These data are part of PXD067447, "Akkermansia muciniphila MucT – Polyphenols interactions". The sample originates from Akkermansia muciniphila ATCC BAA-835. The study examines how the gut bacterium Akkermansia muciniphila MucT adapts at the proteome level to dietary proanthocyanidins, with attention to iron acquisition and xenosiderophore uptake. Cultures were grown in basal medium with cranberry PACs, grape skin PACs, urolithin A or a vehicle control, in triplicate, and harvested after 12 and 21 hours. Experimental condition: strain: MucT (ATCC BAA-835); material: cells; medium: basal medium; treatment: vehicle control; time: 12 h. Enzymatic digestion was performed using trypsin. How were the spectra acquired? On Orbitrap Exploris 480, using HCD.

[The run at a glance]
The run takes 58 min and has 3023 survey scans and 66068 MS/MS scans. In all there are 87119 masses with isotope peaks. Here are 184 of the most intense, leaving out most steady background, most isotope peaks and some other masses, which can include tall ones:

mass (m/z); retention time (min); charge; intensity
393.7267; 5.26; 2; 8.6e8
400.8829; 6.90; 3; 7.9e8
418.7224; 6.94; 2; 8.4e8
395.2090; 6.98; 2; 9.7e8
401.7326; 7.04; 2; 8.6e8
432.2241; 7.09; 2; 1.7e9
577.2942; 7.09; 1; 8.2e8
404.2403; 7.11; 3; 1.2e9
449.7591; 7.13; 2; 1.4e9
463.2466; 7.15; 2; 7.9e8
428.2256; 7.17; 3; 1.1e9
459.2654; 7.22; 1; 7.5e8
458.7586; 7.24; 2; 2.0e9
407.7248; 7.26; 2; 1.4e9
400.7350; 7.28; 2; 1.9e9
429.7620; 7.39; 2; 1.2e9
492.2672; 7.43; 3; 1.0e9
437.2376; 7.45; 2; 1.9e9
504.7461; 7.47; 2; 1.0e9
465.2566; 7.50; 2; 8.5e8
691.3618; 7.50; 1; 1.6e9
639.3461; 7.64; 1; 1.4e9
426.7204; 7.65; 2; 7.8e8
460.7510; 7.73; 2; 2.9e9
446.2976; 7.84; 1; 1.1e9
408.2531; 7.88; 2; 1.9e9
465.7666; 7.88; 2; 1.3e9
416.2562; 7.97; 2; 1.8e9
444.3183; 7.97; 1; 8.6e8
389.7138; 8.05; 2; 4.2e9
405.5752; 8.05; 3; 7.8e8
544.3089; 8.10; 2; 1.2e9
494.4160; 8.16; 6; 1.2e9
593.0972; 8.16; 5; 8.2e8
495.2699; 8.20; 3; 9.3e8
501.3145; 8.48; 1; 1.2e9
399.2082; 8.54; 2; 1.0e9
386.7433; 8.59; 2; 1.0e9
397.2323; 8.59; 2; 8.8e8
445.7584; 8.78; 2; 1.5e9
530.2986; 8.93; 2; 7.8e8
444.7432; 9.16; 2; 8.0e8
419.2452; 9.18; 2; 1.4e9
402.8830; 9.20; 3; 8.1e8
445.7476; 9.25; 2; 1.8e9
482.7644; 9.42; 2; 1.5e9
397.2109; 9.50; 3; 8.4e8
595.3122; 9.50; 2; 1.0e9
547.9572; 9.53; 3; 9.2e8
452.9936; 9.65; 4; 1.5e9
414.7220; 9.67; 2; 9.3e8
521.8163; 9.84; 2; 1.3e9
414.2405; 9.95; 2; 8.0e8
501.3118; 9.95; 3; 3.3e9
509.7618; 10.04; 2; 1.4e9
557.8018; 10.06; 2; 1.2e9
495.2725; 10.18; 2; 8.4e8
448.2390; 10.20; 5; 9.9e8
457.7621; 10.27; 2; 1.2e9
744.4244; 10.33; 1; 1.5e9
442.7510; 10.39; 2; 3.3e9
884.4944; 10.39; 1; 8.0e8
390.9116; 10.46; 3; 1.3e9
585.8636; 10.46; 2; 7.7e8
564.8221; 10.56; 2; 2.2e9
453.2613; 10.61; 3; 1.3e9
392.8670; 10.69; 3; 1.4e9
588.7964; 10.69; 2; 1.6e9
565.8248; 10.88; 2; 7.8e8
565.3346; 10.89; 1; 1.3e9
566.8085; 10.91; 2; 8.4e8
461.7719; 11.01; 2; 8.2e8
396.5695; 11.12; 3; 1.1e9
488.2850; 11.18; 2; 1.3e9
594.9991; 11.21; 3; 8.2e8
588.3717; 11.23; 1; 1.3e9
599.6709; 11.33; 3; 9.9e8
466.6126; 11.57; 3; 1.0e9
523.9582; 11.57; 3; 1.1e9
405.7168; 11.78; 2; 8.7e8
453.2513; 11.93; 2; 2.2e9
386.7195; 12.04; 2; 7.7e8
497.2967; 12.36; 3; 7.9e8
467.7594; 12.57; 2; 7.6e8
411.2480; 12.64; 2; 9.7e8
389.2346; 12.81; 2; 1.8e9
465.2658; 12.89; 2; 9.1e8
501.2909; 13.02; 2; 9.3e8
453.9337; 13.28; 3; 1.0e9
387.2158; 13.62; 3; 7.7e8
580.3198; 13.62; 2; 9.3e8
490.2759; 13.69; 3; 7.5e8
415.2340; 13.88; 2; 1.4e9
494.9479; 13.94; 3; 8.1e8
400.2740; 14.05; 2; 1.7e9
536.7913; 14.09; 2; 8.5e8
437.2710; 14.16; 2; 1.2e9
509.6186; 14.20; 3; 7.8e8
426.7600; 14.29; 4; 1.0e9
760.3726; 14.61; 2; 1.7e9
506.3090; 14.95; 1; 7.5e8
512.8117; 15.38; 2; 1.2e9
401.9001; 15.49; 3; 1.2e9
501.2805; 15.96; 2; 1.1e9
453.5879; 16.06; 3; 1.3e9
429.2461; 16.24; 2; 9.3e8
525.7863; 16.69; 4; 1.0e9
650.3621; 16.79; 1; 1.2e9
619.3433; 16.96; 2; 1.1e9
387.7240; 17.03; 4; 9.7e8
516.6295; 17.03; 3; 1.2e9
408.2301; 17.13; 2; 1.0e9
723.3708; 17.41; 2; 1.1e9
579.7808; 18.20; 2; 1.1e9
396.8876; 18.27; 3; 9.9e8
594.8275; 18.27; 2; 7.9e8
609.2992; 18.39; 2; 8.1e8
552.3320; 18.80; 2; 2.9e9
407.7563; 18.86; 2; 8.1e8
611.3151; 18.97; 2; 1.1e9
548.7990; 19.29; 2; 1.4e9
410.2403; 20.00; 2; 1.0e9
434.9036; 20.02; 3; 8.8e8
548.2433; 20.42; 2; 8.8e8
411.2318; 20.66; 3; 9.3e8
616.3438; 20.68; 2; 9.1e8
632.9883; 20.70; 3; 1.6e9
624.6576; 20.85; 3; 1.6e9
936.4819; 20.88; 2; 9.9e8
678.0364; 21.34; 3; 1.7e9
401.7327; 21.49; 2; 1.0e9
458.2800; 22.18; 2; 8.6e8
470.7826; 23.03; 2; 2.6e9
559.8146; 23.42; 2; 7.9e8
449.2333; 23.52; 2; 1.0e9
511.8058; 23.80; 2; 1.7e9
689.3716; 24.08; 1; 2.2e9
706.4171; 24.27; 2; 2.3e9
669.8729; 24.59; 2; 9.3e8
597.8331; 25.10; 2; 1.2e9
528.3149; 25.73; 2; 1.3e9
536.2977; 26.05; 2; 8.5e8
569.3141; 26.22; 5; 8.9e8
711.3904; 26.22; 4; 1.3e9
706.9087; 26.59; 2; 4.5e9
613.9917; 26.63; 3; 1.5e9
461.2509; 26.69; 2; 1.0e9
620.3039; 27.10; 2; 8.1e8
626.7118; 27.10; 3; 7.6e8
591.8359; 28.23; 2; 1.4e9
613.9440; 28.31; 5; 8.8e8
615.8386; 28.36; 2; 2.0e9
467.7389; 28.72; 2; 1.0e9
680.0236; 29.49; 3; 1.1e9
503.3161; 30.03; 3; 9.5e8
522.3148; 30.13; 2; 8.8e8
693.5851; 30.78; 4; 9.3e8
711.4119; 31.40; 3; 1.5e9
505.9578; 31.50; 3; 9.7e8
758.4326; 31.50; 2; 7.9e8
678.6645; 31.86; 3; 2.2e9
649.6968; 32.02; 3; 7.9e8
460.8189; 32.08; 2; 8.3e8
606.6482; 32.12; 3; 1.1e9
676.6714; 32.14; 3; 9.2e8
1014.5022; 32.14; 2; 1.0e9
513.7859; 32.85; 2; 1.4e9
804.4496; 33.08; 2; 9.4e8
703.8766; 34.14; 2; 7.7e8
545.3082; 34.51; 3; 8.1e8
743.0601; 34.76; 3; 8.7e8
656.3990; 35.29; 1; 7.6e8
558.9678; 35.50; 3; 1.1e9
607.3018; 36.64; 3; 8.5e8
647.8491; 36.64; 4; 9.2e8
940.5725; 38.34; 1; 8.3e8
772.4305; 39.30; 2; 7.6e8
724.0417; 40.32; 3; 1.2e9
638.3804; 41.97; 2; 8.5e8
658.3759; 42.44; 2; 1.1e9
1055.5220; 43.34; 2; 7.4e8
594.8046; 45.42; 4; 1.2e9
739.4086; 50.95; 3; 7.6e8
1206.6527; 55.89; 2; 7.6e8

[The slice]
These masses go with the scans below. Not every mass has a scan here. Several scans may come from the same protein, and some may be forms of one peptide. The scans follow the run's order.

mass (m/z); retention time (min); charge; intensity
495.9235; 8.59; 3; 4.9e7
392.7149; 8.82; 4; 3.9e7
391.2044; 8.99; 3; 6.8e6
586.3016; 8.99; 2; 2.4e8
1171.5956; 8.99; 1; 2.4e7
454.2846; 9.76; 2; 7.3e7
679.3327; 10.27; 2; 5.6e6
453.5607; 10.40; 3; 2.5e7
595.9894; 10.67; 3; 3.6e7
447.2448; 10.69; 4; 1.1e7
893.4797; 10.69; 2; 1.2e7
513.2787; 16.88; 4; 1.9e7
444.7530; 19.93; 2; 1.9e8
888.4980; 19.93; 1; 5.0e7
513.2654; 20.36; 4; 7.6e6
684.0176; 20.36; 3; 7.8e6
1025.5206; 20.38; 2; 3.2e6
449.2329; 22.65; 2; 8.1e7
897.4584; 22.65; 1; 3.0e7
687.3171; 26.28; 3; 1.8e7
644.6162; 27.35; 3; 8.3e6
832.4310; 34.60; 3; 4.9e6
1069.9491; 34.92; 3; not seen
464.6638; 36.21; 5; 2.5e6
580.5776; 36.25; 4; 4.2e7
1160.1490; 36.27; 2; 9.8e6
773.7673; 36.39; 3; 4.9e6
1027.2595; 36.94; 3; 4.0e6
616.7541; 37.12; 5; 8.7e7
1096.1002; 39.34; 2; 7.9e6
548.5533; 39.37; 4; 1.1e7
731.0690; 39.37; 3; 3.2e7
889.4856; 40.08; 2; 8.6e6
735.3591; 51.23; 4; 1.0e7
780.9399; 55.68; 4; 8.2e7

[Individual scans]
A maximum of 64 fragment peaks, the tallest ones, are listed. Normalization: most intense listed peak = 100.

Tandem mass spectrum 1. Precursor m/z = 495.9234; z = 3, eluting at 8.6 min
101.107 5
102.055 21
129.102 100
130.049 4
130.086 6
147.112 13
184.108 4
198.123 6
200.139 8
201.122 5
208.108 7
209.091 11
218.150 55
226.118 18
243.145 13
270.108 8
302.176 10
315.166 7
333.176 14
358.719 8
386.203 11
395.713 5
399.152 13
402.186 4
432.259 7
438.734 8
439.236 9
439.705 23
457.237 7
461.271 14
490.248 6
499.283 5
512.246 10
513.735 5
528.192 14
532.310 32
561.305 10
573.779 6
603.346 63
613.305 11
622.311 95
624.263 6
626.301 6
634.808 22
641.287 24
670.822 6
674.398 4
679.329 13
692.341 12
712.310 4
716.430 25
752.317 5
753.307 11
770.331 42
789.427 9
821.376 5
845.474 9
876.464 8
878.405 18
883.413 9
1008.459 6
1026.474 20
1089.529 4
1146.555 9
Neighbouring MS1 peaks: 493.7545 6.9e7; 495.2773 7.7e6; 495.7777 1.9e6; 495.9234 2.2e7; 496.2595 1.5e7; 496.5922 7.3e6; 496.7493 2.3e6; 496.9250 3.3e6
Assignment: KNPGDEELAAKDAK
Probability correct: 0.99
Explained peaks:
101.107,a1
102.055,imm(E)
129.102,y1-H2O
130.086,y1-NH3
147.112,y1
200.139,y2-H2O
201.122,y2-NH3
218.150,y2
226.118,b2-NH3
243.145,b2
270.108,int PGD
302.176,y6^2
315.166,y3-H2O
333.176,y3
358.719,y7^2
386.203,int AAKD
399.152,int PGDE
461.271,y4
490.248,prec-NH3^3
512.246,b5
528.192,int PGDEE
532.310,y5
573.779,y11^2
603.346,y6
613.305,y12-H2O^2
622.311,y12^2
624.263,b6-NH3
626.301,b12-NH3^2
634.808,b12^2
641.287,b6
670.822,y13-NH3^2
679.329,y13^2
716.430,y7
752.317,b7-H2O
753.307,b7-NH3
770.331,b7
845.474,y8
883.413,b8
1008.459,b10-NH3
1146.555,y11

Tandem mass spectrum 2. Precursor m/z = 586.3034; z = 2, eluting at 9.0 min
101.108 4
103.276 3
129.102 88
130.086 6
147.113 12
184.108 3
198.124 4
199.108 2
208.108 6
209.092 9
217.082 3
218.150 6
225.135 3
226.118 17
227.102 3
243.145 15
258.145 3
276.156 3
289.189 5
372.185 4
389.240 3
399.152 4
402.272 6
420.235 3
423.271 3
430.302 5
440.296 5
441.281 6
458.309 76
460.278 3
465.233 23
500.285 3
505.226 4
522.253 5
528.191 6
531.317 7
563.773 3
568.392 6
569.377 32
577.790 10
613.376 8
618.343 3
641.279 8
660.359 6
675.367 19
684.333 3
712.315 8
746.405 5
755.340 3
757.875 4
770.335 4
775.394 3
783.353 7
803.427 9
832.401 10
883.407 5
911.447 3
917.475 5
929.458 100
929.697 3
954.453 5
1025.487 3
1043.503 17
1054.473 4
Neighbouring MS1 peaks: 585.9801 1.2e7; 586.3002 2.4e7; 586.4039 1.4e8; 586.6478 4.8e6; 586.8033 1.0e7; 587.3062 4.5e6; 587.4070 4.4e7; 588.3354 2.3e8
Compared with scan 1, the neutral mass is about 314.16 Da lighter. Shared peaks include that scan's b2, b6, b7, b8, y1 and y2. Shifted by that mass, divided by the ion's charge: that scan's y6 to 289.189 (y3 here), y7 to 402.272 (y4 here), y8 to 531.317 (y5 here), y11 to 832.401 (y8 here), y12^2 to 465.233 (y9^2 here).
Assignment: KNPGDEELAAK
Probability correct: 0.99
Explained peaks:
101.108,a1
129.102,y1-H2O
130.086,y1-NH3
147.113,y1
218.150,y2
225.135,b2-H2O
226.118,b2-NH3
243.145,b2
289.189,y3
399.152,int PGDE
402.272,y4
465.233,y9^2
522.253,y10^2
528.191,int PGDEE
531.317,y5
577.790,prec-NH3^2
641.279,b6
660.359,y6
770.335,b7
775.394,y7
832.401,y8
883.407,b8
911.447,y9-H2O
929.458,y9
954.453,b9
1025.487,b10
1043.503,y10
Probably co-isolated: LKKQDPENGAGSAALEK, 3+, precursor 585.98. Ions: y2 276.156, y3 389.240, y4 460.278, y6 618.343, y7 675.367, y8 746.405, y9 803.427, y10 917.475

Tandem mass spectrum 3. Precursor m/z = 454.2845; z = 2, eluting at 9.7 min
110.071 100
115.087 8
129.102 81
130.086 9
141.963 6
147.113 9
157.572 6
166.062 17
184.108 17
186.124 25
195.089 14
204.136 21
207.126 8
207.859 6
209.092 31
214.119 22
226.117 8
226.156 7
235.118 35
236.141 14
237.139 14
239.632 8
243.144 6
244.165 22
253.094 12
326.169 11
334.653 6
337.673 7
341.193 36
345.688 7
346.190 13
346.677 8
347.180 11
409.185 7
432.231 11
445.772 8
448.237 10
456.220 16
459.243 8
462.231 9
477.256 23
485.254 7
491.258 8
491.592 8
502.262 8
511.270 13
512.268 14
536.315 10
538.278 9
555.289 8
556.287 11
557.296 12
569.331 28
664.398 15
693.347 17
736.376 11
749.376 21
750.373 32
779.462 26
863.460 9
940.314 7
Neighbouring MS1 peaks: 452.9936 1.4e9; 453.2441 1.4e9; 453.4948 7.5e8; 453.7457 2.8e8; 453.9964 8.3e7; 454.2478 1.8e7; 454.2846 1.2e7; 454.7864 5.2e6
Assignment: KPLPVEPK
Probability correct: 0.90
Explained peaks:
129.102,y1-H2O
130.086,y1-NH3
147.113,y1
226.156,b2
244.165,y2
445.772,prec-NH3^2
569.331,y5
664.398,b6
779.462,y7
Probably co-isolated: NKPHVNVGTIGHVDHGK, 4+, precursor 452.99. Ions: y2 204.136, b2 243.144, y3 341.193, y4 456.220, b4 477.256, y5 555.289

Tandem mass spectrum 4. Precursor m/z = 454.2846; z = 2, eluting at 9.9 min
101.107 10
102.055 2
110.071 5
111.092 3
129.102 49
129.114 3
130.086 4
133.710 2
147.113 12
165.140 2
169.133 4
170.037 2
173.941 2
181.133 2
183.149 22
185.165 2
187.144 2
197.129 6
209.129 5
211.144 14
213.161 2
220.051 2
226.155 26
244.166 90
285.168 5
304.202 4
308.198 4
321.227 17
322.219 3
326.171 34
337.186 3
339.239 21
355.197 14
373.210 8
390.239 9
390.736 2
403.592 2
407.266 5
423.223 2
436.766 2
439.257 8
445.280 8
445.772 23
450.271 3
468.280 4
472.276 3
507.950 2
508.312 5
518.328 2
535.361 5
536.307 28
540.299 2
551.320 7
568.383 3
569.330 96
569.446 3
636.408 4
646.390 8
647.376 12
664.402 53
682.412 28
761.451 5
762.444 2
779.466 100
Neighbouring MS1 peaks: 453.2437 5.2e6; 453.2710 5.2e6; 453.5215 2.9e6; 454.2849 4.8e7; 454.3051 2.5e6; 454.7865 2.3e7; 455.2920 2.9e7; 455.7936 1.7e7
Same precursor as scan 3 and at about the same time. Recurring here: scan 3's b2, b6, y1, y2, y5 and y7.
Assignment: KPLPVEPK
Probability correct: 0.99
Explained peaks:
101.107,a1
102.055,imm(E)
129.102,y1-H2O
130.086,y1-NH3
147.113,y1
169.133,int PV-CO
183.149,int PL-CO
197.129,int PV
209.129,b2-NH3
211.144,int PL
226.155,b2
244.166,y2
285.168,y5^2
308.198,int PLP
321.227,b3-H2O
326.171,int PVE
339.239,b3
355.197,y3-H2O
373.210,y3
390.239,y7^2
407.266,int PLPV
423.223,int PVEP
439.257,int LPVE
445.280,prec-H2O^2
445.772,prec-NH3^2
472.276,y4
518.328,b5-NH3
535.361,b5
536.307,int PLPVE
551.320,y5-H2O
569.330,y5
636.408,a6
646.390,b6-H2O
647.376,b6-NH3
664.402,b6
682.412,y6
761.451,b7
762.444,y7-NH3
779.466,y7

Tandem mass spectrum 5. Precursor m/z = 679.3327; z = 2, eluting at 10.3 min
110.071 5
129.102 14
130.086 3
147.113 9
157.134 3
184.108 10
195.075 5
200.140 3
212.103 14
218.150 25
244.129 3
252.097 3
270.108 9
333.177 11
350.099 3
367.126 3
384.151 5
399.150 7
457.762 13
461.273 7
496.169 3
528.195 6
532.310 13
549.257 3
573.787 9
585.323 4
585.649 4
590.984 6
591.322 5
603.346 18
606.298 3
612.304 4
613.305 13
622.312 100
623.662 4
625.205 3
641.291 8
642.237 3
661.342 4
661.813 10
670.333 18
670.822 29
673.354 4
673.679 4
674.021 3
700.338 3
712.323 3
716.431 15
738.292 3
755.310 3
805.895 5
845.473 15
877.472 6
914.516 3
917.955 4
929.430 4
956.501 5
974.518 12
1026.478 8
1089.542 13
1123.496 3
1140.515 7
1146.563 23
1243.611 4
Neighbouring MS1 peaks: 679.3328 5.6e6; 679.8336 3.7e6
Compared with scan 1, the neutral mass is about 128.10 Da lighter. Recurring here: that scan's y4, y5, y6, y7, y8, y11, y11^2 and y12^2. Moved by the same mass: that scan's b5 to 384.151 (b4 here), b7 to 642.237 (b6 here).
Assignment: NPGDEELAAKDAK
Probability correct: 0.99
Explained peaks:
129.102,y1-H2O
130.086,y1-NH3
147.113,y1
184.108,a2
195.075,b2-NH3
200.140,y2-H2O
212.103,b2
218.150,y2
244.129,int KD
252.097,b3-NH3
270.108,int PGD
333.177,y3
367.126,b4-NH3
384.151,b4
399.150,int PGDE
461.273,y4
496.169,b5-NH3
528.195,int PGDEE
532.310,y5
573.787,y11^2
603.346,y6
613.305,y12-H2O^2
622.312,y12^2
625.205,b6-NH3
642.237,b6
670.333,prec-H2O^2
670.822,prec-NH3^2
716.431,y7
738.292,b7-NH3
845.473,y8
956.501,y9-H2O
974.518,y9
1089.542,y10
1123.496,b11-NH3
1140.515,b11
1146.563,y11
1243.611,y12

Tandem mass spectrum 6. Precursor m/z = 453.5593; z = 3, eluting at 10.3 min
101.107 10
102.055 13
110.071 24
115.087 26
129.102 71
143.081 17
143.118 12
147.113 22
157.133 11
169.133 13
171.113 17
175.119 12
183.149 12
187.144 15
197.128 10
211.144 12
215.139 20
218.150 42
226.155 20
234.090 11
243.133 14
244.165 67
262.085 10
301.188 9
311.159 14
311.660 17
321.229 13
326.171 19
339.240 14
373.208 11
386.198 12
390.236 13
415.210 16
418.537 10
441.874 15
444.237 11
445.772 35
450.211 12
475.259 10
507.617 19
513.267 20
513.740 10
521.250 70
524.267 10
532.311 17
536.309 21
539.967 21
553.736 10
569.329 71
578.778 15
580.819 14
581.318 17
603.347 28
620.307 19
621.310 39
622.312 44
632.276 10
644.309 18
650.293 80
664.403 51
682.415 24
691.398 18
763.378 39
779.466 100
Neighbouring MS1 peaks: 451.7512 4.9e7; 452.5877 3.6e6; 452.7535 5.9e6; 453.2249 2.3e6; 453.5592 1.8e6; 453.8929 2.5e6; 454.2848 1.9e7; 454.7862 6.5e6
Assignment: NPGDEELAAKDAK selected as M+1
Probability correct: 0.80
Explained peaks:
101.107,imm(K)
102.055,imm(E)
129.102,y1-H2O
147.113,y1
218.150,y2
415.210,y12^3
532.311,y5
603.347,y6
622.312,y12^2

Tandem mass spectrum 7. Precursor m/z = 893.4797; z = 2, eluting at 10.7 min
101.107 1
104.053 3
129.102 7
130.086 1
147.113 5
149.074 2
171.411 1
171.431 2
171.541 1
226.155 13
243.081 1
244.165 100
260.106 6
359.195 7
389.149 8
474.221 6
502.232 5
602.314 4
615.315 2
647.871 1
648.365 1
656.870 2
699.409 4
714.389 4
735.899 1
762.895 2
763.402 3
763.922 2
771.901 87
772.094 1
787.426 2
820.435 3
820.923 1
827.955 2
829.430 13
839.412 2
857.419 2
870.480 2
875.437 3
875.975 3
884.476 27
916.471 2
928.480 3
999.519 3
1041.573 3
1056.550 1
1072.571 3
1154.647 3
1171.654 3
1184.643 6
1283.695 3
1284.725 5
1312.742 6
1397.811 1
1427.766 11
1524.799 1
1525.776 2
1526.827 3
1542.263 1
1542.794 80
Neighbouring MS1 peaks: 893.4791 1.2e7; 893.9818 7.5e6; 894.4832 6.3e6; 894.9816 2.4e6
Assignment: MQEIIVREGKKDDPK
Probability correct: 0.99
Explained peaks:
101.107,imm(K)
104.053,imm(M)
129.102,y1-H2O
130.086,y1-NH3
147.113,y1
226.155,y2-H2O
243.081,b2-NH3
244.165,y2
260.106,b2
359.195,y3
389.149,b3
474.221,y4
502.232,b4
602.314,y5
615.315,b5
647.871,b11-H2O^2
648.365,b11-NH3^2
656.870,b11^2
699.409,y12^2
714.389,b6
762.895,b13-H2O^2
763.402,b13-H2O^2+i
763.922,y13^2
771.901,b13^2
787.426,y7
820.435,b14^2
827.955,y14^2
870.480,b7
884.476,prec-H2O^2
916.471,y8
999.519,b8
1056.550,b9
1072.571,y9
1171.654,y10
1184.643,b10
1284.725,y11
1312.742,b11
1397.811,y12
1427.766,b12
1524.799,b13-H2O
1525.776,b13-NH3
1542.794,b13

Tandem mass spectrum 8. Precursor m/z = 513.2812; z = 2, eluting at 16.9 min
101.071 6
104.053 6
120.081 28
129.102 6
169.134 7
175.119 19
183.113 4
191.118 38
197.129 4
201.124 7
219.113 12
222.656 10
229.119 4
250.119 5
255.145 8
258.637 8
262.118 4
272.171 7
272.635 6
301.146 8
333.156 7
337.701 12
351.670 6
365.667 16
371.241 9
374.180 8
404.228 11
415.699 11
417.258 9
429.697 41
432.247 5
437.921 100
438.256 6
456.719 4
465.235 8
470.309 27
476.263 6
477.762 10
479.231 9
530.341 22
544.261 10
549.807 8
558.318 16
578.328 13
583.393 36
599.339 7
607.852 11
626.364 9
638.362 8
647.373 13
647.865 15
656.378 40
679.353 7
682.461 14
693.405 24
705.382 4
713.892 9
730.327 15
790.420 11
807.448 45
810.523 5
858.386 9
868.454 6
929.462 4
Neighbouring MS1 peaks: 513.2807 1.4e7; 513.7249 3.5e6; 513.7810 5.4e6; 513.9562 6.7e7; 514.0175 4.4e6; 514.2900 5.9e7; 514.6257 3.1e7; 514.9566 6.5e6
Assignment: AFNYLNRK
Probability correct: 0.99
Explained peaks:
120.081,imm(F)
129.102,y1-H2O
191.118,a2
219.113,b2
333.156,b3
404.228,y6^2
417.258,y3
477.762,y7^2
530.341,y4
693.405,y5
790.420,y6-NH3
807.448,y6
Probably co-isolated: SRYHGEQVLVVPR, 3+, precursor 513.95. Ions: y1 175.119, y2 272.171, y3 371.241, y4 470.309, b4 544.261, y5 583.393, y6 682.461, b6 730.327, y7 810.523, b7 858.386

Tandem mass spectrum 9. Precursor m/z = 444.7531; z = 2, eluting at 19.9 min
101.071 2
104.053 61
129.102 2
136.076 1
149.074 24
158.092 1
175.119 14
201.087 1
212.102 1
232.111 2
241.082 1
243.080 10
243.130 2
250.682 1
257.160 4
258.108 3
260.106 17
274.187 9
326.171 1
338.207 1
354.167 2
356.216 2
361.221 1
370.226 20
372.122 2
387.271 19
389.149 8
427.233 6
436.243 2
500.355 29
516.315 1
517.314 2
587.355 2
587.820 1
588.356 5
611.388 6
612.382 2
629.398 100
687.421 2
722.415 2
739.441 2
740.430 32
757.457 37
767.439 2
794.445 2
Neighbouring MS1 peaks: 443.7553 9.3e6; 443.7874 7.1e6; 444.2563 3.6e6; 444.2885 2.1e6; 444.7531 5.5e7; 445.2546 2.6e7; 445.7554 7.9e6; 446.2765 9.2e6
Relative to scan 7, this peptide measures about 897.45 Da lighter. The peaks in common include that scan's b2 and b3. Moved by the same mass, divided by the ion's charge: scan 7's y9 to 175.119 (y1 here), y11 to 387.271 (y3 here), y12 to 500.355 (y4 here), y12^2 to 250.682 (y4^2 here).
Assignment: MQEIIVR
Probability correct: 0.99
Explained peaks:
101.071,imm(Q)
104.053,imm(M)
158.092,y1-NH3
175.119,y1
232.111,a2
243.080,b2-NH3
250.682,y4^2
257.160,y2-NH3
258.108,int QE
260.106,b2
274.187,y2
338.207,int EII-H2O
356.216,int EII
370.226,y6-H2O^2
372.122,b3-NH3
387.271,y3
389.149,b3
436.243,prec-NH3^2
500.355,y4
611.388,y5-H2O
629.398,y5
739.441,y6-H2O
740.430,y6-NH3
757.457,y6

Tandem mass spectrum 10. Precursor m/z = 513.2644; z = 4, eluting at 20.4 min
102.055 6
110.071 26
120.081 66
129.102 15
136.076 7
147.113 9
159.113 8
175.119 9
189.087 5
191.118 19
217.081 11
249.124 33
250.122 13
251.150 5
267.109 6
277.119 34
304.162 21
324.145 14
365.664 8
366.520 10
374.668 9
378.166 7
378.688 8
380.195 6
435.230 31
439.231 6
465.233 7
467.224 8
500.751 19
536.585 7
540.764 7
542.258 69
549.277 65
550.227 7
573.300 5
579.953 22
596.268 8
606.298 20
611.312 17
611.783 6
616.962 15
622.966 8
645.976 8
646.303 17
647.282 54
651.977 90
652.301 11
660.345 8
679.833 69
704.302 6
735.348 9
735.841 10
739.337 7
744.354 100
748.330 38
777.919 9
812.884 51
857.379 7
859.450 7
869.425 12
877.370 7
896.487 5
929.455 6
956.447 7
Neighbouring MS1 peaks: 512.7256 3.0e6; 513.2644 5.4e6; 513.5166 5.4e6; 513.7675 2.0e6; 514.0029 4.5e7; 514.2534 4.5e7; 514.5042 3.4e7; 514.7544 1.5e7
Against scan 2, this peptide measures about 878.44 Da heavier. The peaks in common include scan 2's y1, y6, y9 and y9^2.
Assignment: AFNYLNRKNPGDEELAAK
Probability correct: 0.90
Explained peaks:
102.055,imm(E)
120.081,imm(F)
129.102,y1-H2O
136.076,imm(Y)
147.113,y1
191.118,a2
465.233,y9^2
573.300,y15^3
611.312,y16^3
660.345,y6
777.919,y14^2
859.450,y15^2
929.455,y9

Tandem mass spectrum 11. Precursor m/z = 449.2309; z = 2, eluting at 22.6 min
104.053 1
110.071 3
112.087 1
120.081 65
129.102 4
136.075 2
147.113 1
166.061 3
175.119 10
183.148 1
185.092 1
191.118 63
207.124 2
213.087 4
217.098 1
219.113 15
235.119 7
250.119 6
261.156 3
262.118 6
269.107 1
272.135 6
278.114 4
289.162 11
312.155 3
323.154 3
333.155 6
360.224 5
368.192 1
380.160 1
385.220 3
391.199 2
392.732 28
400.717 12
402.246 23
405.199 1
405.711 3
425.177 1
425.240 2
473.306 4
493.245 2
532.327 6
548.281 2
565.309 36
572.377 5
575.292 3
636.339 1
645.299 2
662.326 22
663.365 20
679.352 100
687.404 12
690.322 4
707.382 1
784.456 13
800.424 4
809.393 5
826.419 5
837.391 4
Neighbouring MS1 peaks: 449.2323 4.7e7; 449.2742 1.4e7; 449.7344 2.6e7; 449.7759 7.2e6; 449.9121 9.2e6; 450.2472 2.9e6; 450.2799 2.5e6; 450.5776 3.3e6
Relative to scan 8, the neutral mass is about 128.10 Da lighter. Recurring here: scan 8's b2 and b3. Moved by the same mass: that scan's y3 to 289.162 (y2 here), y4 to 402.246 (y3 here), y5 to 565.309 (y4 here), y6 to 679.352 (y5 here).
Assignment: AFNYLNR
Probability correct: 0.90
Explained peaks:
112.087,imm(R-NH3)
120.081,imm(F)
136.075,imm(Y)
175.119,y1
191.118,a2
219.113,b2
250.119,int NY-CO
262.118,int FN
272.135,y2-NH3
278.114,int NY
289.162,y2
333.155,b3
385.220,y3-NH3
391.199,int NYL
402.246,y3
405.199,y6-NH3^2
548.281,y4-NH3
565.309,y4
662.326,y5-NH3
679.352,y5
809.393,y6-NH3
826.419,y6
Probably co-isolated: IPDVIVGGK, 2+, precursor 449.27. Ions: y1 147.113, y3 261.156, y4 360.224, b4 425.240, y5 473.306, y6 572.377, y7 687.404, y8 784.456

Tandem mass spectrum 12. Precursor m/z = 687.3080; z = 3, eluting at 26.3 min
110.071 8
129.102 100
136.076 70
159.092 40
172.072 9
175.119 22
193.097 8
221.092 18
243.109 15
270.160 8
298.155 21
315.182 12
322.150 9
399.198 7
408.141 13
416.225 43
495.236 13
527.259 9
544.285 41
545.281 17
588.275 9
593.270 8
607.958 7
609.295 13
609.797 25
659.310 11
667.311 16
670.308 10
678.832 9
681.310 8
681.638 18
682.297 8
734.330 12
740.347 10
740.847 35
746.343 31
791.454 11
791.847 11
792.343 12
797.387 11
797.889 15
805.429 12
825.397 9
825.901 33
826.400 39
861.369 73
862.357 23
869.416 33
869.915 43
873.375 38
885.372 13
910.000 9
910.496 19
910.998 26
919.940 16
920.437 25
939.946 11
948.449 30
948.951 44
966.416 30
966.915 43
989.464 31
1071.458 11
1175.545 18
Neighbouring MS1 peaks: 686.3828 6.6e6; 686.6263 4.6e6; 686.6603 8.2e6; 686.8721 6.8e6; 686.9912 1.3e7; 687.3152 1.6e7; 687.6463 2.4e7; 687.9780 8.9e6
Assignment: KWYDEYWKDSDQPGSR
Probability correct: 0.99
Explained peaks:
136.076,imm(Y)
159.092,imm(W)
175.119,y1
298.155,b2-NH3
315.182,b2
399.198,y4-NH3
408.141,int YDE
416.225,y4
495.236,y9^2
527.259,y5-NH3
544.285,y5
588.275,y10^2
593.270,b4
659.310,y6
681.310,prec-H2O^3
681.638,prec-NH3^3
734.330,y12^2
746.343,y7
791.847,y13^2
792.343,y13^2+i
861.369,y8
873.375,y14^2
885.372,b6
966.416,y15^2
966.915,y15^2+i
989.464,y9
1071.458,b7
1175.545,y10

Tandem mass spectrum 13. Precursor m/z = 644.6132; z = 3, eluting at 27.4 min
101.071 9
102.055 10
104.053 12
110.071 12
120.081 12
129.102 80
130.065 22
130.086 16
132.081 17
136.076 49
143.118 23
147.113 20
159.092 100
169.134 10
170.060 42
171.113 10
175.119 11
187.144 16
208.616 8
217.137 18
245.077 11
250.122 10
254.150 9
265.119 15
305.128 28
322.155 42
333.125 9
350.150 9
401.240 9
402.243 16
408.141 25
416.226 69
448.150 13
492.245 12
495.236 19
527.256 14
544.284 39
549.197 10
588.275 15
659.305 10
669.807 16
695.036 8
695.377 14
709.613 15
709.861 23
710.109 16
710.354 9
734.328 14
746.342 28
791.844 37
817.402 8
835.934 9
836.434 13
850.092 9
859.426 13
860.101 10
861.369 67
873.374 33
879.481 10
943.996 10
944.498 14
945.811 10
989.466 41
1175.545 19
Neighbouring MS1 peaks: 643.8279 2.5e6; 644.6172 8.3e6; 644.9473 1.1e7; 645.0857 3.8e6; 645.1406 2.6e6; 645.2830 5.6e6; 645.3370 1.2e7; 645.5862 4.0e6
Compared with scan 12, the neutral mass is about 128.08 Da lighter. Recurring here: scan 12's y8, y9, y9^2, y10, y10^2, y12^2, y13^2 and y14^2.
Assignment: WYDEYWKDSDQPGSR
Probability correct: 0.99
Explained peaks:
101.071,imm(Q)
102.055,imm(E)
136.076,imm(Y)
159.092,imm(W)
175.119,y1
208.616,y4^2
245.077,int DE
322.155,a2
350.150,b2
408.141,int YDE
416.226,y4
495.236,y9^2
527.256,y5-NH3
544.284,y5
588.275,y10^2
659.305,y6
669.807,y11^2
734.328,y12^2
746.342,y7
791.844,y13^2
861.369,y8
873.374,y14^2
989.466,y9
1175.545,y10

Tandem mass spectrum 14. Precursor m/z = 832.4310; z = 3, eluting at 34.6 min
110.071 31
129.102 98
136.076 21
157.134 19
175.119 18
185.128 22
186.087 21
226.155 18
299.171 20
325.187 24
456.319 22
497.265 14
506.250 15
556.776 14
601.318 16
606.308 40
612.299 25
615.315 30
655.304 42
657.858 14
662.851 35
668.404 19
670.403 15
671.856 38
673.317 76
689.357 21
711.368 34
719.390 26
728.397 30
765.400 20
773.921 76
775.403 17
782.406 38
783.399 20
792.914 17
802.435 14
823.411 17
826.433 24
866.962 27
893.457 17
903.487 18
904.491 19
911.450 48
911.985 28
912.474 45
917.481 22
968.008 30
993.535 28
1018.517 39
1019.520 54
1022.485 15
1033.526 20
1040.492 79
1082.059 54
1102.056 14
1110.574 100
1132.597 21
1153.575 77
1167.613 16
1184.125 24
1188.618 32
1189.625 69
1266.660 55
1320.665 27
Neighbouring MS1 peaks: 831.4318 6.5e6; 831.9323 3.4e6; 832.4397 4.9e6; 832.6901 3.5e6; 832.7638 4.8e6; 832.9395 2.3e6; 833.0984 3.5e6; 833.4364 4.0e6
Assignment: EGKKDDPKMTVLLEEAVNSYTK
Probability correct: 0.90
Explained peaks:
129.102,y1-H2O
136.076,imm(Y)
226.155,int PK
506.250,b9-H2O^2
556.776,b10-H2O^2
606.308,b11-H2O^2
612.299,y5
615.315,b11^2
655.304,b6-H2O
662.851,b12-H2O^2
671.856,b12^2
673.317,b6
711.368,y6
719.390,b13-H2O^2
728.397,b13^2
782.406,y7
792.914,b14^2
826.433,prec-H2O^3
911.450,y8
911.985,y16^2
1022.485,y9-H2O
1040.492,y9
1082.059,y19-H2O^2
1153.575,y10
1266.660,y11

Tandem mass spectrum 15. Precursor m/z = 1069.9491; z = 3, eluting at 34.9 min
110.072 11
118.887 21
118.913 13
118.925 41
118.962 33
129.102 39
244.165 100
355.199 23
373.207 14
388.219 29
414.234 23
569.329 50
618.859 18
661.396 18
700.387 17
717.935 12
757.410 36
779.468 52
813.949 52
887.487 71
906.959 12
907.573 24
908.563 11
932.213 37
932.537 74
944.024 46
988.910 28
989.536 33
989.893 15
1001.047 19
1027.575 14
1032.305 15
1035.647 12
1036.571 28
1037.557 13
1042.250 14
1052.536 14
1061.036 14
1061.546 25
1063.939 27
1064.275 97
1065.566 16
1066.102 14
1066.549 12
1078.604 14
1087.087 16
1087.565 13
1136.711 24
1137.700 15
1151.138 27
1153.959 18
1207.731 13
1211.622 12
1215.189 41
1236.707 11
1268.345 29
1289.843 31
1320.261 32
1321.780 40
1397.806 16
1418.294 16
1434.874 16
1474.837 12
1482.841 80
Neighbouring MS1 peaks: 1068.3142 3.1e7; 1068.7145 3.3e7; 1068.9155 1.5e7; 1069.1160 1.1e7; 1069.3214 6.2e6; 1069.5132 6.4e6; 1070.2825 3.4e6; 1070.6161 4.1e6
Compared with scan 4, this peptide measures about 2300.27 Da heavier. Recurring here: that scan's y2, y3, y5 and y7.
Assignment: KLGDKRPAAEAVYNLFINATKKPLPVEPK
Probability correct: 0.99
Explained peaks:
129.102,y1-H2O
244.165,y2
355.199,y3-H2O
373.207,y3
414.234,b4
569.329,y5
618.859,b12^2
661.396,y12^2
700.387,b13^2
717.935,y13^2
757.410,b14^2
779.468,y7
813.949,b15^2
887.487,b16^2
907.573,y8
944.024,b17^2
1001.047,b18^2
1027.575,b19-H2O^2
1035.647,y9
1036.571,b19^2
1063.939,prec-H2O^3
1064.275,prec-NH3^3
1087.087,b20^2
1136.711,y10
1151.138,b21^2
1207.731,y11
1215.189,b22^2
1236.707,b12
1320.261,b24^2
1321.780,y12
1397.806,y25^2
1418.294,b26^2
1434.874,y13
1474.837,y27-H2O^2
1482.841,b27^2

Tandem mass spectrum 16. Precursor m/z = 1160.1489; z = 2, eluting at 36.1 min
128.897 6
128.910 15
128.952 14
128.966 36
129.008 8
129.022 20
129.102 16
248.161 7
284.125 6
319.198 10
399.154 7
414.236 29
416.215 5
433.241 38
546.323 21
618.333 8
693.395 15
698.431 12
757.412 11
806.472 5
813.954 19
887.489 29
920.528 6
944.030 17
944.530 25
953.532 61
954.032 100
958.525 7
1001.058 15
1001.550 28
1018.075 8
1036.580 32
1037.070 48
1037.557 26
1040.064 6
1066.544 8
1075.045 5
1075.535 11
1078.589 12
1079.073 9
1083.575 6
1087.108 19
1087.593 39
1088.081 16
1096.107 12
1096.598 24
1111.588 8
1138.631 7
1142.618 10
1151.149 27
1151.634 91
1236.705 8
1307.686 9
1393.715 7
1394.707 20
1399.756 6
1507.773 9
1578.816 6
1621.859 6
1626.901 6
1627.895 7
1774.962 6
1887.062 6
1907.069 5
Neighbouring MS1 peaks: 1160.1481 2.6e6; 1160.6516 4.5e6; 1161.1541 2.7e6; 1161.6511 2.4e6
Compared with scan 15, the neutral mass is about 888.54 Da lighter. The peaks in common include scan 15's b12, b14^2, b15^2, b16^2, b17^2, b18^2, b19^2 and b20^2. Moved by the same mass, divided by the ion's charge: that scan's y10 to 248.161 (y2 here), y12 to 433.241 (y4 here), y13 to 546.323 (y5 here), y25^2 to 953.532 (y17^2 here).
Assignment: KLGDKRPAAEAVYNLFINATK
Probability correct: 0.99
Explained peaks:
129.102,y1-H2O
248.161,y2
319.198,y3
414.236,b4
416.215,y4-NH3
433.241,y4
546.323,y5
693.395,y6
698.431,b6
757.412,b14^2
806.472,y7
813.954,b15^2
887.489,b16^2
920.528,y8
944.030,b17^2
944.530,y17-H2O^2
953.532,y17^2
954.032,y17^2+i
1001.058,b18^2
1036.580,b19^2
1066.544,y9-NH3
1078.589,b20-NH3^2
1083.575,y9
1087.108,b20^2
1087.593,y20-NH3^2
1096.107,y20^2
1151.149,prec-H2O^2
1151.634,prec-NH3^2
1236.705,b12
1399.756,b13
1507.773,y14-NH3
1621.859,y15
1626.901,b15
1627.895,b15+i
1887.062,b17

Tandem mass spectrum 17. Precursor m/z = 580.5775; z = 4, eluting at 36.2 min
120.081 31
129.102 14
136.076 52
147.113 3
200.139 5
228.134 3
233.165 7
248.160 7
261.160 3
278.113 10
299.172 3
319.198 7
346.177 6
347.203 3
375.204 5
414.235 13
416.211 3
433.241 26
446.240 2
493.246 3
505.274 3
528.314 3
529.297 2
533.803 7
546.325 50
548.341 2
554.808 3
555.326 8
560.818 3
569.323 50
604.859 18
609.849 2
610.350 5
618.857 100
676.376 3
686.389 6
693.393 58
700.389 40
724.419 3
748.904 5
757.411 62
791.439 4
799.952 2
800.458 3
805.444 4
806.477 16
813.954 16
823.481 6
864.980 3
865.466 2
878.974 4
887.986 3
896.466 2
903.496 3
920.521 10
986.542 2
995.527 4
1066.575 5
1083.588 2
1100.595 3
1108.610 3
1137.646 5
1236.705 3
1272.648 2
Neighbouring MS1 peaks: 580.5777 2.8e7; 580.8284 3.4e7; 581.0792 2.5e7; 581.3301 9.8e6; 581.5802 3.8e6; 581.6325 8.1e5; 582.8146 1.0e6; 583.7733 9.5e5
The same neutral mass as scan 16, in a different charge state and at about the same time. The peaks in common include scan 16's y2, y3, y4, y5, y6, y7, y8 and y9.
Assignment: KLGDKRPAAEAVYNLFINATK
Probability correct: 0.99
Explained peaks:
120.081,imm(F)
129.102,y1-H2O
136.076,imm(Y)
147.113,y1
200.139,int NL-CO
228.134,int NL
233.165,int LF-CO
248.160,y2
261.160,int LF
278.113,int YN
299.172,int INA
319.198,y3
347.203,y6^2
375.204,int NLF
414.235,b4
416.211,y4-NH3
433.241,y4
446.240,int FINA
505.274,b14^3
528.314,y5-H2O
529.297,y5-NH3
533.803,b10^2
546.325,y5
569.323,b11^2
609.849,b12-H2O^2
610.350,b12-NH3^2
618.857,b12^2
693.393,y6
700.389,b13^2
748.904,b14-NH3^2
757.411,b14^2
805.444,b15-NH3^2
806.477,y7
813.954,b15^2
878.974,b16-NH3^2
903.496,y8-NH3
920.521,y8
1083.588,y9
1137.646,b11
1236.705,b12

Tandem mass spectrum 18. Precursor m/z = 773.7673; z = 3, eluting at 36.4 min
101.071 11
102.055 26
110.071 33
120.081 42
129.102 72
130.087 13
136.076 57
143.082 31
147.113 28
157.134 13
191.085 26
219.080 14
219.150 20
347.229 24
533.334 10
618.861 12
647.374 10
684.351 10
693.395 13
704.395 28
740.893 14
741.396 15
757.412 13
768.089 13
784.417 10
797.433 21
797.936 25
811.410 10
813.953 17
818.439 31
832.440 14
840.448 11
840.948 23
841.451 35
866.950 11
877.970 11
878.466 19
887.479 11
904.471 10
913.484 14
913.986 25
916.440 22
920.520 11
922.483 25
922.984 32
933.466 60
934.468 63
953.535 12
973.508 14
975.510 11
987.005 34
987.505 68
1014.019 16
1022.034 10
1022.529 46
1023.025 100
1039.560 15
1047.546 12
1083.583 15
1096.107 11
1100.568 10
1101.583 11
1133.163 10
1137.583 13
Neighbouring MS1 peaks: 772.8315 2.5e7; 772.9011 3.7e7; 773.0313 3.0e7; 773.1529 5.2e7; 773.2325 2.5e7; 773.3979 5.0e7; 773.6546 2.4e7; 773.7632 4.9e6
Same neutral mass as scan 17, at another charge and at about the same time. Shared peaks include that scan's b12^2, b14^2, b15^2, y1, y6, y8 and y9.
Assignment: KLGDKRPAAEAVYNLFINATK
Probability correct: 0.90
Explained peaks:
102.055,imm(E)
120.081,imm(F)
129.102,y1-H2O
130.087,y1-NH3
136.076,imm(Y)
147.113,y1
618.861,b12^2
693.395,y6
757.412,b14^2
768.089,prec-NH3^3
813.953,b15^2
887.479,b16^2
920.520,y8
953.535,y17^2
1039.560,y19^2
1083.583,y9
1096.107,y20^2
Probably co-isolated: SMANGLRELKHELLSYEAIDNGNSVTVK, 4+, precursor 772.90. Ions: b2 219.080, y3 347.229, y5 533.334, y6 647.374, y7 704.395, y8 818.439, y9 933.466

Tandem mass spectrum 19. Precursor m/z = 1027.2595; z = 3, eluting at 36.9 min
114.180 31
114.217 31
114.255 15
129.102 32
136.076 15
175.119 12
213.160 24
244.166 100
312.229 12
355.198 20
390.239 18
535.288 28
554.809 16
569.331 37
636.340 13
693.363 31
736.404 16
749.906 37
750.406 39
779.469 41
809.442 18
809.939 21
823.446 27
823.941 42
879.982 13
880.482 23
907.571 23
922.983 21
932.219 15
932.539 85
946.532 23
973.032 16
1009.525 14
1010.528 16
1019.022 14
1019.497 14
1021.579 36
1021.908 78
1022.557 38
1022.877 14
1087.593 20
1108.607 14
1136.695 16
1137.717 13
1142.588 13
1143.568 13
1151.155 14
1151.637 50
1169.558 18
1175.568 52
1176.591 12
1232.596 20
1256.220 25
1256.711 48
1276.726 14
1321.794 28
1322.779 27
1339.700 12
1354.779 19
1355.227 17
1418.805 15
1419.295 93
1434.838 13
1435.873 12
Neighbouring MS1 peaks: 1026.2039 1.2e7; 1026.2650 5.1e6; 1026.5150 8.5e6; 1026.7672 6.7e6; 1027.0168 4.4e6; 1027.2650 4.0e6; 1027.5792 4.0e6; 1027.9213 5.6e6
Compared with scan 15, this peptide measures about 128.07 Da lighter. Recurring here: scan 15's y2, y5, y7, y8, y10 and y12. Moved by the same mass, divided by the ion's charge: scan 15's b13^2 to 636.340 (b12^2 here), b14^2 to 693.363 (b13^2 here), b15^2 to 749.906 (b14^2 here), b16^2 to 823.446 (b15^2 here), b17^2 to 879.982 (b16^2 here).
Assignment: LGDKRPAAEAVYNLFINATKKPLPVEPK
Probability correct: 0.90
Explained peaks:
129.102,y1-H2O
136.076,imm(Y)
244.166,y2
355.198,y3-H2O
390.239,y7^2
554.809,b11^2
569.331,y5
636.340,b12^2
693.363,b13^2
749.906,b14^2
750.406,b14^2+i
779.469,y7
823.446,b15^2
823.941,b15^2+i
879.982,b16^2
880.482,b16^2+i
907.571,y8
1009.525,b10
1010.528,b10+i
1021.579,prec-NH3^3
1021.908,prec-NH3^3+i
1108.607,b11
1136.695,y10
1151.155,b21^2
1256.220,b23^2
1256.711,b23^2+i
1321.794,y12
1418.805,b26^2

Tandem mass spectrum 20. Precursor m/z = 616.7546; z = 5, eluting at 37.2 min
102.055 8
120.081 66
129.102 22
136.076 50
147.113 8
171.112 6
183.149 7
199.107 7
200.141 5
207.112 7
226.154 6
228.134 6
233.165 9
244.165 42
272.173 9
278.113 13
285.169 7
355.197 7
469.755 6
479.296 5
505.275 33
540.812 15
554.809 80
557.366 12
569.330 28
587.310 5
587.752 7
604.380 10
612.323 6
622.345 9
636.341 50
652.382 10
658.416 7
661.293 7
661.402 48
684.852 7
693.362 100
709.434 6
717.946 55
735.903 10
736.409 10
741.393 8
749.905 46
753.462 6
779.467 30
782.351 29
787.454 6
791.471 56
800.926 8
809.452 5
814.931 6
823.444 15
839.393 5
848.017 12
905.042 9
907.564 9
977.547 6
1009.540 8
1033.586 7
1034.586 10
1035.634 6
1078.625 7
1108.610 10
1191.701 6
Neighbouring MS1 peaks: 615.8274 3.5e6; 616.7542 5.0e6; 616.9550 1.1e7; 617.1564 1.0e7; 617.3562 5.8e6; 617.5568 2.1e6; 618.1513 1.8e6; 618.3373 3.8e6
The same neutral mass as scan 19, in a different charge state and at about the same time. The peaks in common include that scan's b12^2, b13^2, b14^2, b15^2, y2, y5, y7 and y8.
Assignment: LGDKRPAAEAVYNLFINATKKPLPVEPK
Probability correct: 0.99
Explained peaks:
102.055,imm(E)
120.081,imm(F)
129.102,y1-H2O
136.076,imm(Y)
147.113,y1
171.112,b2
199.107,b4-NH3^2
200.141,int NL-CO
226.154,y2-H2O
228.134,int NL
244.165,y2
278.113,int YN
285.169,y5^2
355.197,y3-H2O
469.755,b9^2
505.275,b10^2
554.809,b11^2
569.330,y5
604.380,y11^2
636.341,b12^2
652.382,y12-H2O^2
661.402,y12^2
684.852,b13-NH3^2
693.362,b13^2
709.434,y13-NH3^2
717.946,y13^2
741.393,b14-NH3^2
749.905,b14^2
779.467,y7
791.471,y14^2
809.452,b8
814.931,b15-NH3^2
823.444,b15^2
848.017,y15^2
905.042,y16^2
907.564,y8
977.547,y17-H2O^2
1009.540,b10
1108.610,b11

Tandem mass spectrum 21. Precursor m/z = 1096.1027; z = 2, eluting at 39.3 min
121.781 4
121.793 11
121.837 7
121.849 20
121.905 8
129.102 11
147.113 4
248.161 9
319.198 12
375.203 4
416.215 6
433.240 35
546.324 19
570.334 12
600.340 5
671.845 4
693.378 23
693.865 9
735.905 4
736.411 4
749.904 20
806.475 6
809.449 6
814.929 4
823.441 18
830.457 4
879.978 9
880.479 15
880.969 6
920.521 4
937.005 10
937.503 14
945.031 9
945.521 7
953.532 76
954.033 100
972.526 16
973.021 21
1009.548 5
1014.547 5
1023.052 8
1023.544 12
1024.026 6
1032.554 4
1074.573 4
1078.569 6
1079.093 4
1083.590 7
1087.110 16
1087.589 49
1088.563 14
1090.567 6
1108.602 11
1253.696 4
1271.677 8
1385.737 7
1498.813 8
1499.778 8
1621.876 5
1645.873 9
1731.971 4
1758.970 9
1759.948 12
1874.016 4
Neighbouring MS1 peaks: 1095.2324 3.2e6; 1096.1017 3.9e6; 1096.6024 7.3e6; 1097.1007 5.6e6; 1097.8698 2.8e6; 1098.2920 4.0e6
Against scan 18, the neutral mass is about 128.09 Da lighter. Recurring here: that scan's y1, y8, y9 and y17^2. Moved by the same mass, divided by the ion's charge: scan 18's b15^2 to 749.904 (b14^2 here), b16^2 to 823.441 (b15^2 here).
Assignment: LGDKRPAAEAVYNLFINATK
Probability correct: 0.99
Explained peaks:
129.102,y1-H2O
147.113,y1
248.161,y2
319.198,y3
375.203,int NLF
416.215,y4-NH3
433.240,y4
546.324,y5
570.334,b5
749.904,b14^2
806.475,y7
809.449,b8
814.929,b15-NH3^2
823.441,b15^2
879.978,b16^2
880.479,y16-H2O^2
880.969,y16-NH3^2
920.521,y8
937.005,b17^2
937.503,b17^2+i
945.031,y17-NH3^2
953.532,y17^2
954.033,y17^2+i
972.526,b18^2
973.021,b18^2+i
1009.548,b10
1014.547,b19-NH3^2
1023.052,b19^2
1083.590,y9
1087.110,prec-H2O^2
1087.589,prec-NH3^2
1108.602,b11
1253.696,y11
1271.677,b12
1385.737,b13
1498.813,b14
1621.876,y15
1645.873,b15
1758.970,b16
1759.948,y16-H2O

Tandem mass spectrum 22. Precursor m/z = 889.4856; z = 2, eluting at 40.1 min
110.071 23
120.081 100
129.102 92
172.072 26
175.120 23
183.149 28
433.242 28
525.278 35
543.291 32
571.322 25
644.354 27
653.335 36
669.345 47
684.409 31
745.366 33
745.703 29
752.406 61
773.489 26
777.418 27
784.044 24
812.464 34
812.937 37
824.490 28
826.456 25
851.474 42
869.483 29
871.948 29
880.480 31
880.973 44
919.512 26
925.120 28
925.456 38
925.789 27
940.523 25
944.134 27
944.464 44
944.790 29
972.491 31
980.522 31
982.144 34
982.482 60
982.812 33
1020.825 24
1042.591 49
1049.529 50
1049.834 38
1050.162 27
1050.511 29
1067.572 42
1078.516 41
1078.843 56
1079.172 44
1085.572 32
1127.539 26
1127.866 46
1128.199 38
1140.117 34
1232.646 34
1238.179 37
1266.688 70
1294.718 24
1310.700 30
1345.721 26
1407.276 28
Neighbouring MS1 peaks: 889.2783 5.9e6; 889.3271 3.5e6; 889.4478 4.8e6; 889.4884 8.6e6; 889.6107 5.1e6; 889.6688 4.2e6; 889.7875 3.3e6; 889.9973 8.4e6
Relative to scan 21, the neutral mass is about 413.23 Da lighter. Recurring here: that scan's y4. Moved by the same mass, divided by the ion's charge: that scan's b13 to 972.491 (b9 here), b14 to 1085.572 (b10 here), b14^2 to 543.291 (b10^2 here), b15 to 1232.646 (b11 here), b16 to 1345.721 (b12 here).
Assignment: RPAAEAVYNLFINATK
Probability correct: 0.90
Explained peaks:
120.081,imm(F)
129.102,y1-H2O
433.242,y4
525.278,b5
543.291,b10^2
880.480,prec-H2O^2
880.973,prec-NH3^2
972.491,b9
1067.572,b10-H2O
1085.572,b10
1232.646,b11
1345.721,b12

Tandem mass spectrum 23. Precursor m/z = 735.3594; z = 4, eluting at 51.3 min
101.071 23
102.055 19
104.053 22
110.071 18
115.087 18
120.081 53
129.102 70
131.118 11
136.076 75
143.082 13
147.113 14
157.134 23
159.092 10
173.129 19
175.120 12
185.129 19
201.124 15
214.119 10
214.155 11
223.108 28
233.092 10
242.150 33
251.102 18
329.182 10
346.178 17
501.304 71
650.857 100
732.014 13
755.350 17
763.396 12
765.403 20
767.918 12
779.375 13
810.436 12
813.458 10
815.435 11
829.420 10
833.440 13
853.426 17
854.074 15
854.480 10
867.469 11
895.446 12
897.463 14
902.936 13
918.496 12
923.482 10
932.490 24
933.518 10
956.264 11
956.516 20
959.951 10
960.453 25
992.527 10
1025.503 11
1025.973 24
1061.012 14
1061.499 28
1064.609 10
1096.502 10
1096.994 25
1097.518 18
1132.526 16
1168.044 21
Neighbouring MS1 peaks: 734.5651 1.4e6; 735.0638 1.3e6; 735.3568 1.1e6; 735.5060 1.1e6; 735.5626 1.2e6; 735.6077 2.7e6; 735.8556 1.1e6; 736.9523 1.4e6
Assignment: YSLQLAAAAMDFFKDDKEMFDPASVK
Probability correct: 0.60
Explained peaks:
101.071,imm(Q)
102.055,imm(E)
104.053,imm(M)
120.081,imm(F)
129.102,y1-H2O
136.076,imm(Y)
147.113,y1
214.119,int AAA
223.108,a2
233.092,b2-H2O
242.150,y5-H2O^2
251.102,b2
329.182,int SLQ
346.178,b3-H2O
501.304,y5
763.396,y7
959.951,y16^2
1096.502,y19^2
1096.994,y19^2+i

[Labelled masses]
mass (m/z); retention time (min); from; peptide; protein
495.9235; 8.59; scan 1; KNPGDEELAAKDAK; Tetratricopeptide TPR_2 repeat protein (B2UP12)
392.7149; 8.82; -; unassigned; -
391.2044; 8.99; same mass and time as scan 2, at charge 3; KNPGDEELAAK; Tetratricopeptide TPR_2 repeat protein (B2UP12)
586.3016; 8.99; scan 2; KNPGDEELAAK; Tetratricopeptide TPR_2 repeat protein (B2UP12)
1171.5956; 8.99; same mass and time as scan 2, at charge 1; KNPGDEELAAK; Tetratricopeptide TPR_2 repeat protein (B2UP12)
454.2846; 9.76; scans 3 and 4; KPLPVEPK; Tetratricopeptide TPR_2 repeat protein (B2UP12)
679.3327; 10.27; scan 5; NPGDEELAAKDAK; Tetratricopeptide TPR_2 repeat protein (B2UP12)
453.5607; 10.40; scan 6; NPGDEELAAKDAK selected as M+1 (uncertain); Tetratricopeptide TPR_2 repeat protein (B2UP12), if the peptide is right
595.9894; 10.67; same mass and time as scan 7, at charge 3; MQEIIVREGKKDDPK; Tetratricopeptide TPR_2 repeat protein (B2UP12)
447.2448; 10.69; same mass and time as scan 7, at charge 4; MQEIIVREGKKDDPK; Tetratricopeptide TPR_2 repeat protein (B2UP12)
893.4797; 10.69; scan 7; MQEIIVREGKKDDPK; Tetratricopeptide TPR_2 repeat protein (B2UP12)
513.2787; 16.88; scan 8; AFNYLNRK; Tetratricopeptide TPR_2 repeat protein (B2UP12)
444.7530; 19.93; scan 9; MQEIIVR; Tetratricopeptide TPR_2 repeat protein (B2UP12)
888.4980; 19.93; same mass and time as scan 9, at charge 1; MQEIIVR; Tetratricopeptide TPR_2 repeat protein (B2UP12)
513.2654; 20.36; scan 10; AFNYLNRKNPGDEELAAK; Tetratricopeptide TPR_2 repeat protein (B2UP12)
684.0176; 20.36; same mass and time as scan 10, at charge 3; AFNYLNRKNPGDEELAAK; Tetratricopeptide TPR_2 repeat protein (B2UP12)
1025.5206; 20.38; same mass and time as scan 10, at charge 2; AFNYLNRKNPGDEELAAK; Tetratricopeptide TPR_2 repeat protein (B2UP12)
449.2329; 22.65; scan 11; AFNYLNR; Tetratricopeptide TPR_2 repeat protein (B2UP12)
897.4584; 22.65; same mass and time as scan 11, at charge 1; AFNYLNR; Tetratricopeptide TPR_2 repeat protein (B2UP12)
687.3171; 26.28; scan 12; KWYDEYWKDSDQPGSR; Tetratricopeptide TPR_2 repeat protein (B2UP12)
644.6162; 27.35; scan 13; WYDEYWKDSDQPGSR; Tetratricopeptide TPR_2 repeat protein (B2UP12)
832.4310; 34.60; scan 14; EGKKDDPKMTVLLEEAVNSYTK; Tetratricopeptide TPR_2 repeat protein (B2UP12)
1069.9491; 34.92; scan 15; KLGDKRPAAEAVYNLFINATKKPLPVEPK; Tetratricopeptide TPR_2 repeat protein (B2UP12)
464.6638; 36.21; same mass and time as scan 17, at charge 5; KLGDKRPAAEAVYNLFINATK; Tetratricopeptide TPR_2 repeat protein (B2UP12)
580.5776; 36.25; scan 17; KLGDKRPAAEAVYNLFINATK; Tetratricopeptide TPR_2 repeat protein (B2UP12)
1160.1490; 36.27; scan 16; KLGDKRPAAEAVYNLFINATK; Tetratricopeptide TPR_2 repeat protein (B2UP12)
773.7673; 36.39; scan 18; KLGDKRPAAEAVYNLFINATK; Tetratricopeptide TPR_2 repeat protein (B2UP12)
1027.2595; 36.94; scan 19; LGDKRPAAEAVYNLFINATKKPLPVEPK; Tetratricopeptide TPR_2 repeat protein (B2UP12)
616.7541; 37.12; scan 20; LGDKRPAAEAVYNLFINATKKPLPVEPK; Tetratricopeptide TPR_2 repeat protein (B2UP12)
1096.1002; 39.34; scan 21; LGDKRPAAEAVYNLFINATK; Tetratricopeptide TPR_2 repeat protein (B2UP12)
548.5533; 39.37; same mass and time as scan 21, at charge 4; LGDKRPAAEAVYNLFINATK; Tetratricopeptide TPR_2 repeat protein (B2UP12)
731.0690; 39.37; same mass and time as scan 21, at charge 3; LGDKRPAAEAVYNLFINATK; Tetratricopeptide TPR_2 repeat protein (B2UP12)
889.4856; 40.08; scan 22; RPAAEAVYNLFINATK; Tetratricopeptide TPR_2 repeat protein (B2UP12)
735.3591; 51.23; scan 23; YSLQLAAAAMDFFKDDKEMFDPASVK (uncertain); Tetratricopeptide TPR_2 repeat protein (B2UP12), if the peptide is right
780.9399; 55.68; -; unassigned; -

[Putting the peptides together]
- Scans 1, 2, 3, 4, 5, 7, 8, 9, 10, 11, 12, 13, 14, 15, 16, 17, 18, 19, 20, 21 and 22: 17 peptides of Tetratricopeptide TPR_2 repeat protein (Amuc_0544, B2UP12). These scans cover residues 542-562, 608-636, 652-667 and 694-722 of its 1077 residues. Scans 6 and 23 may belong here too.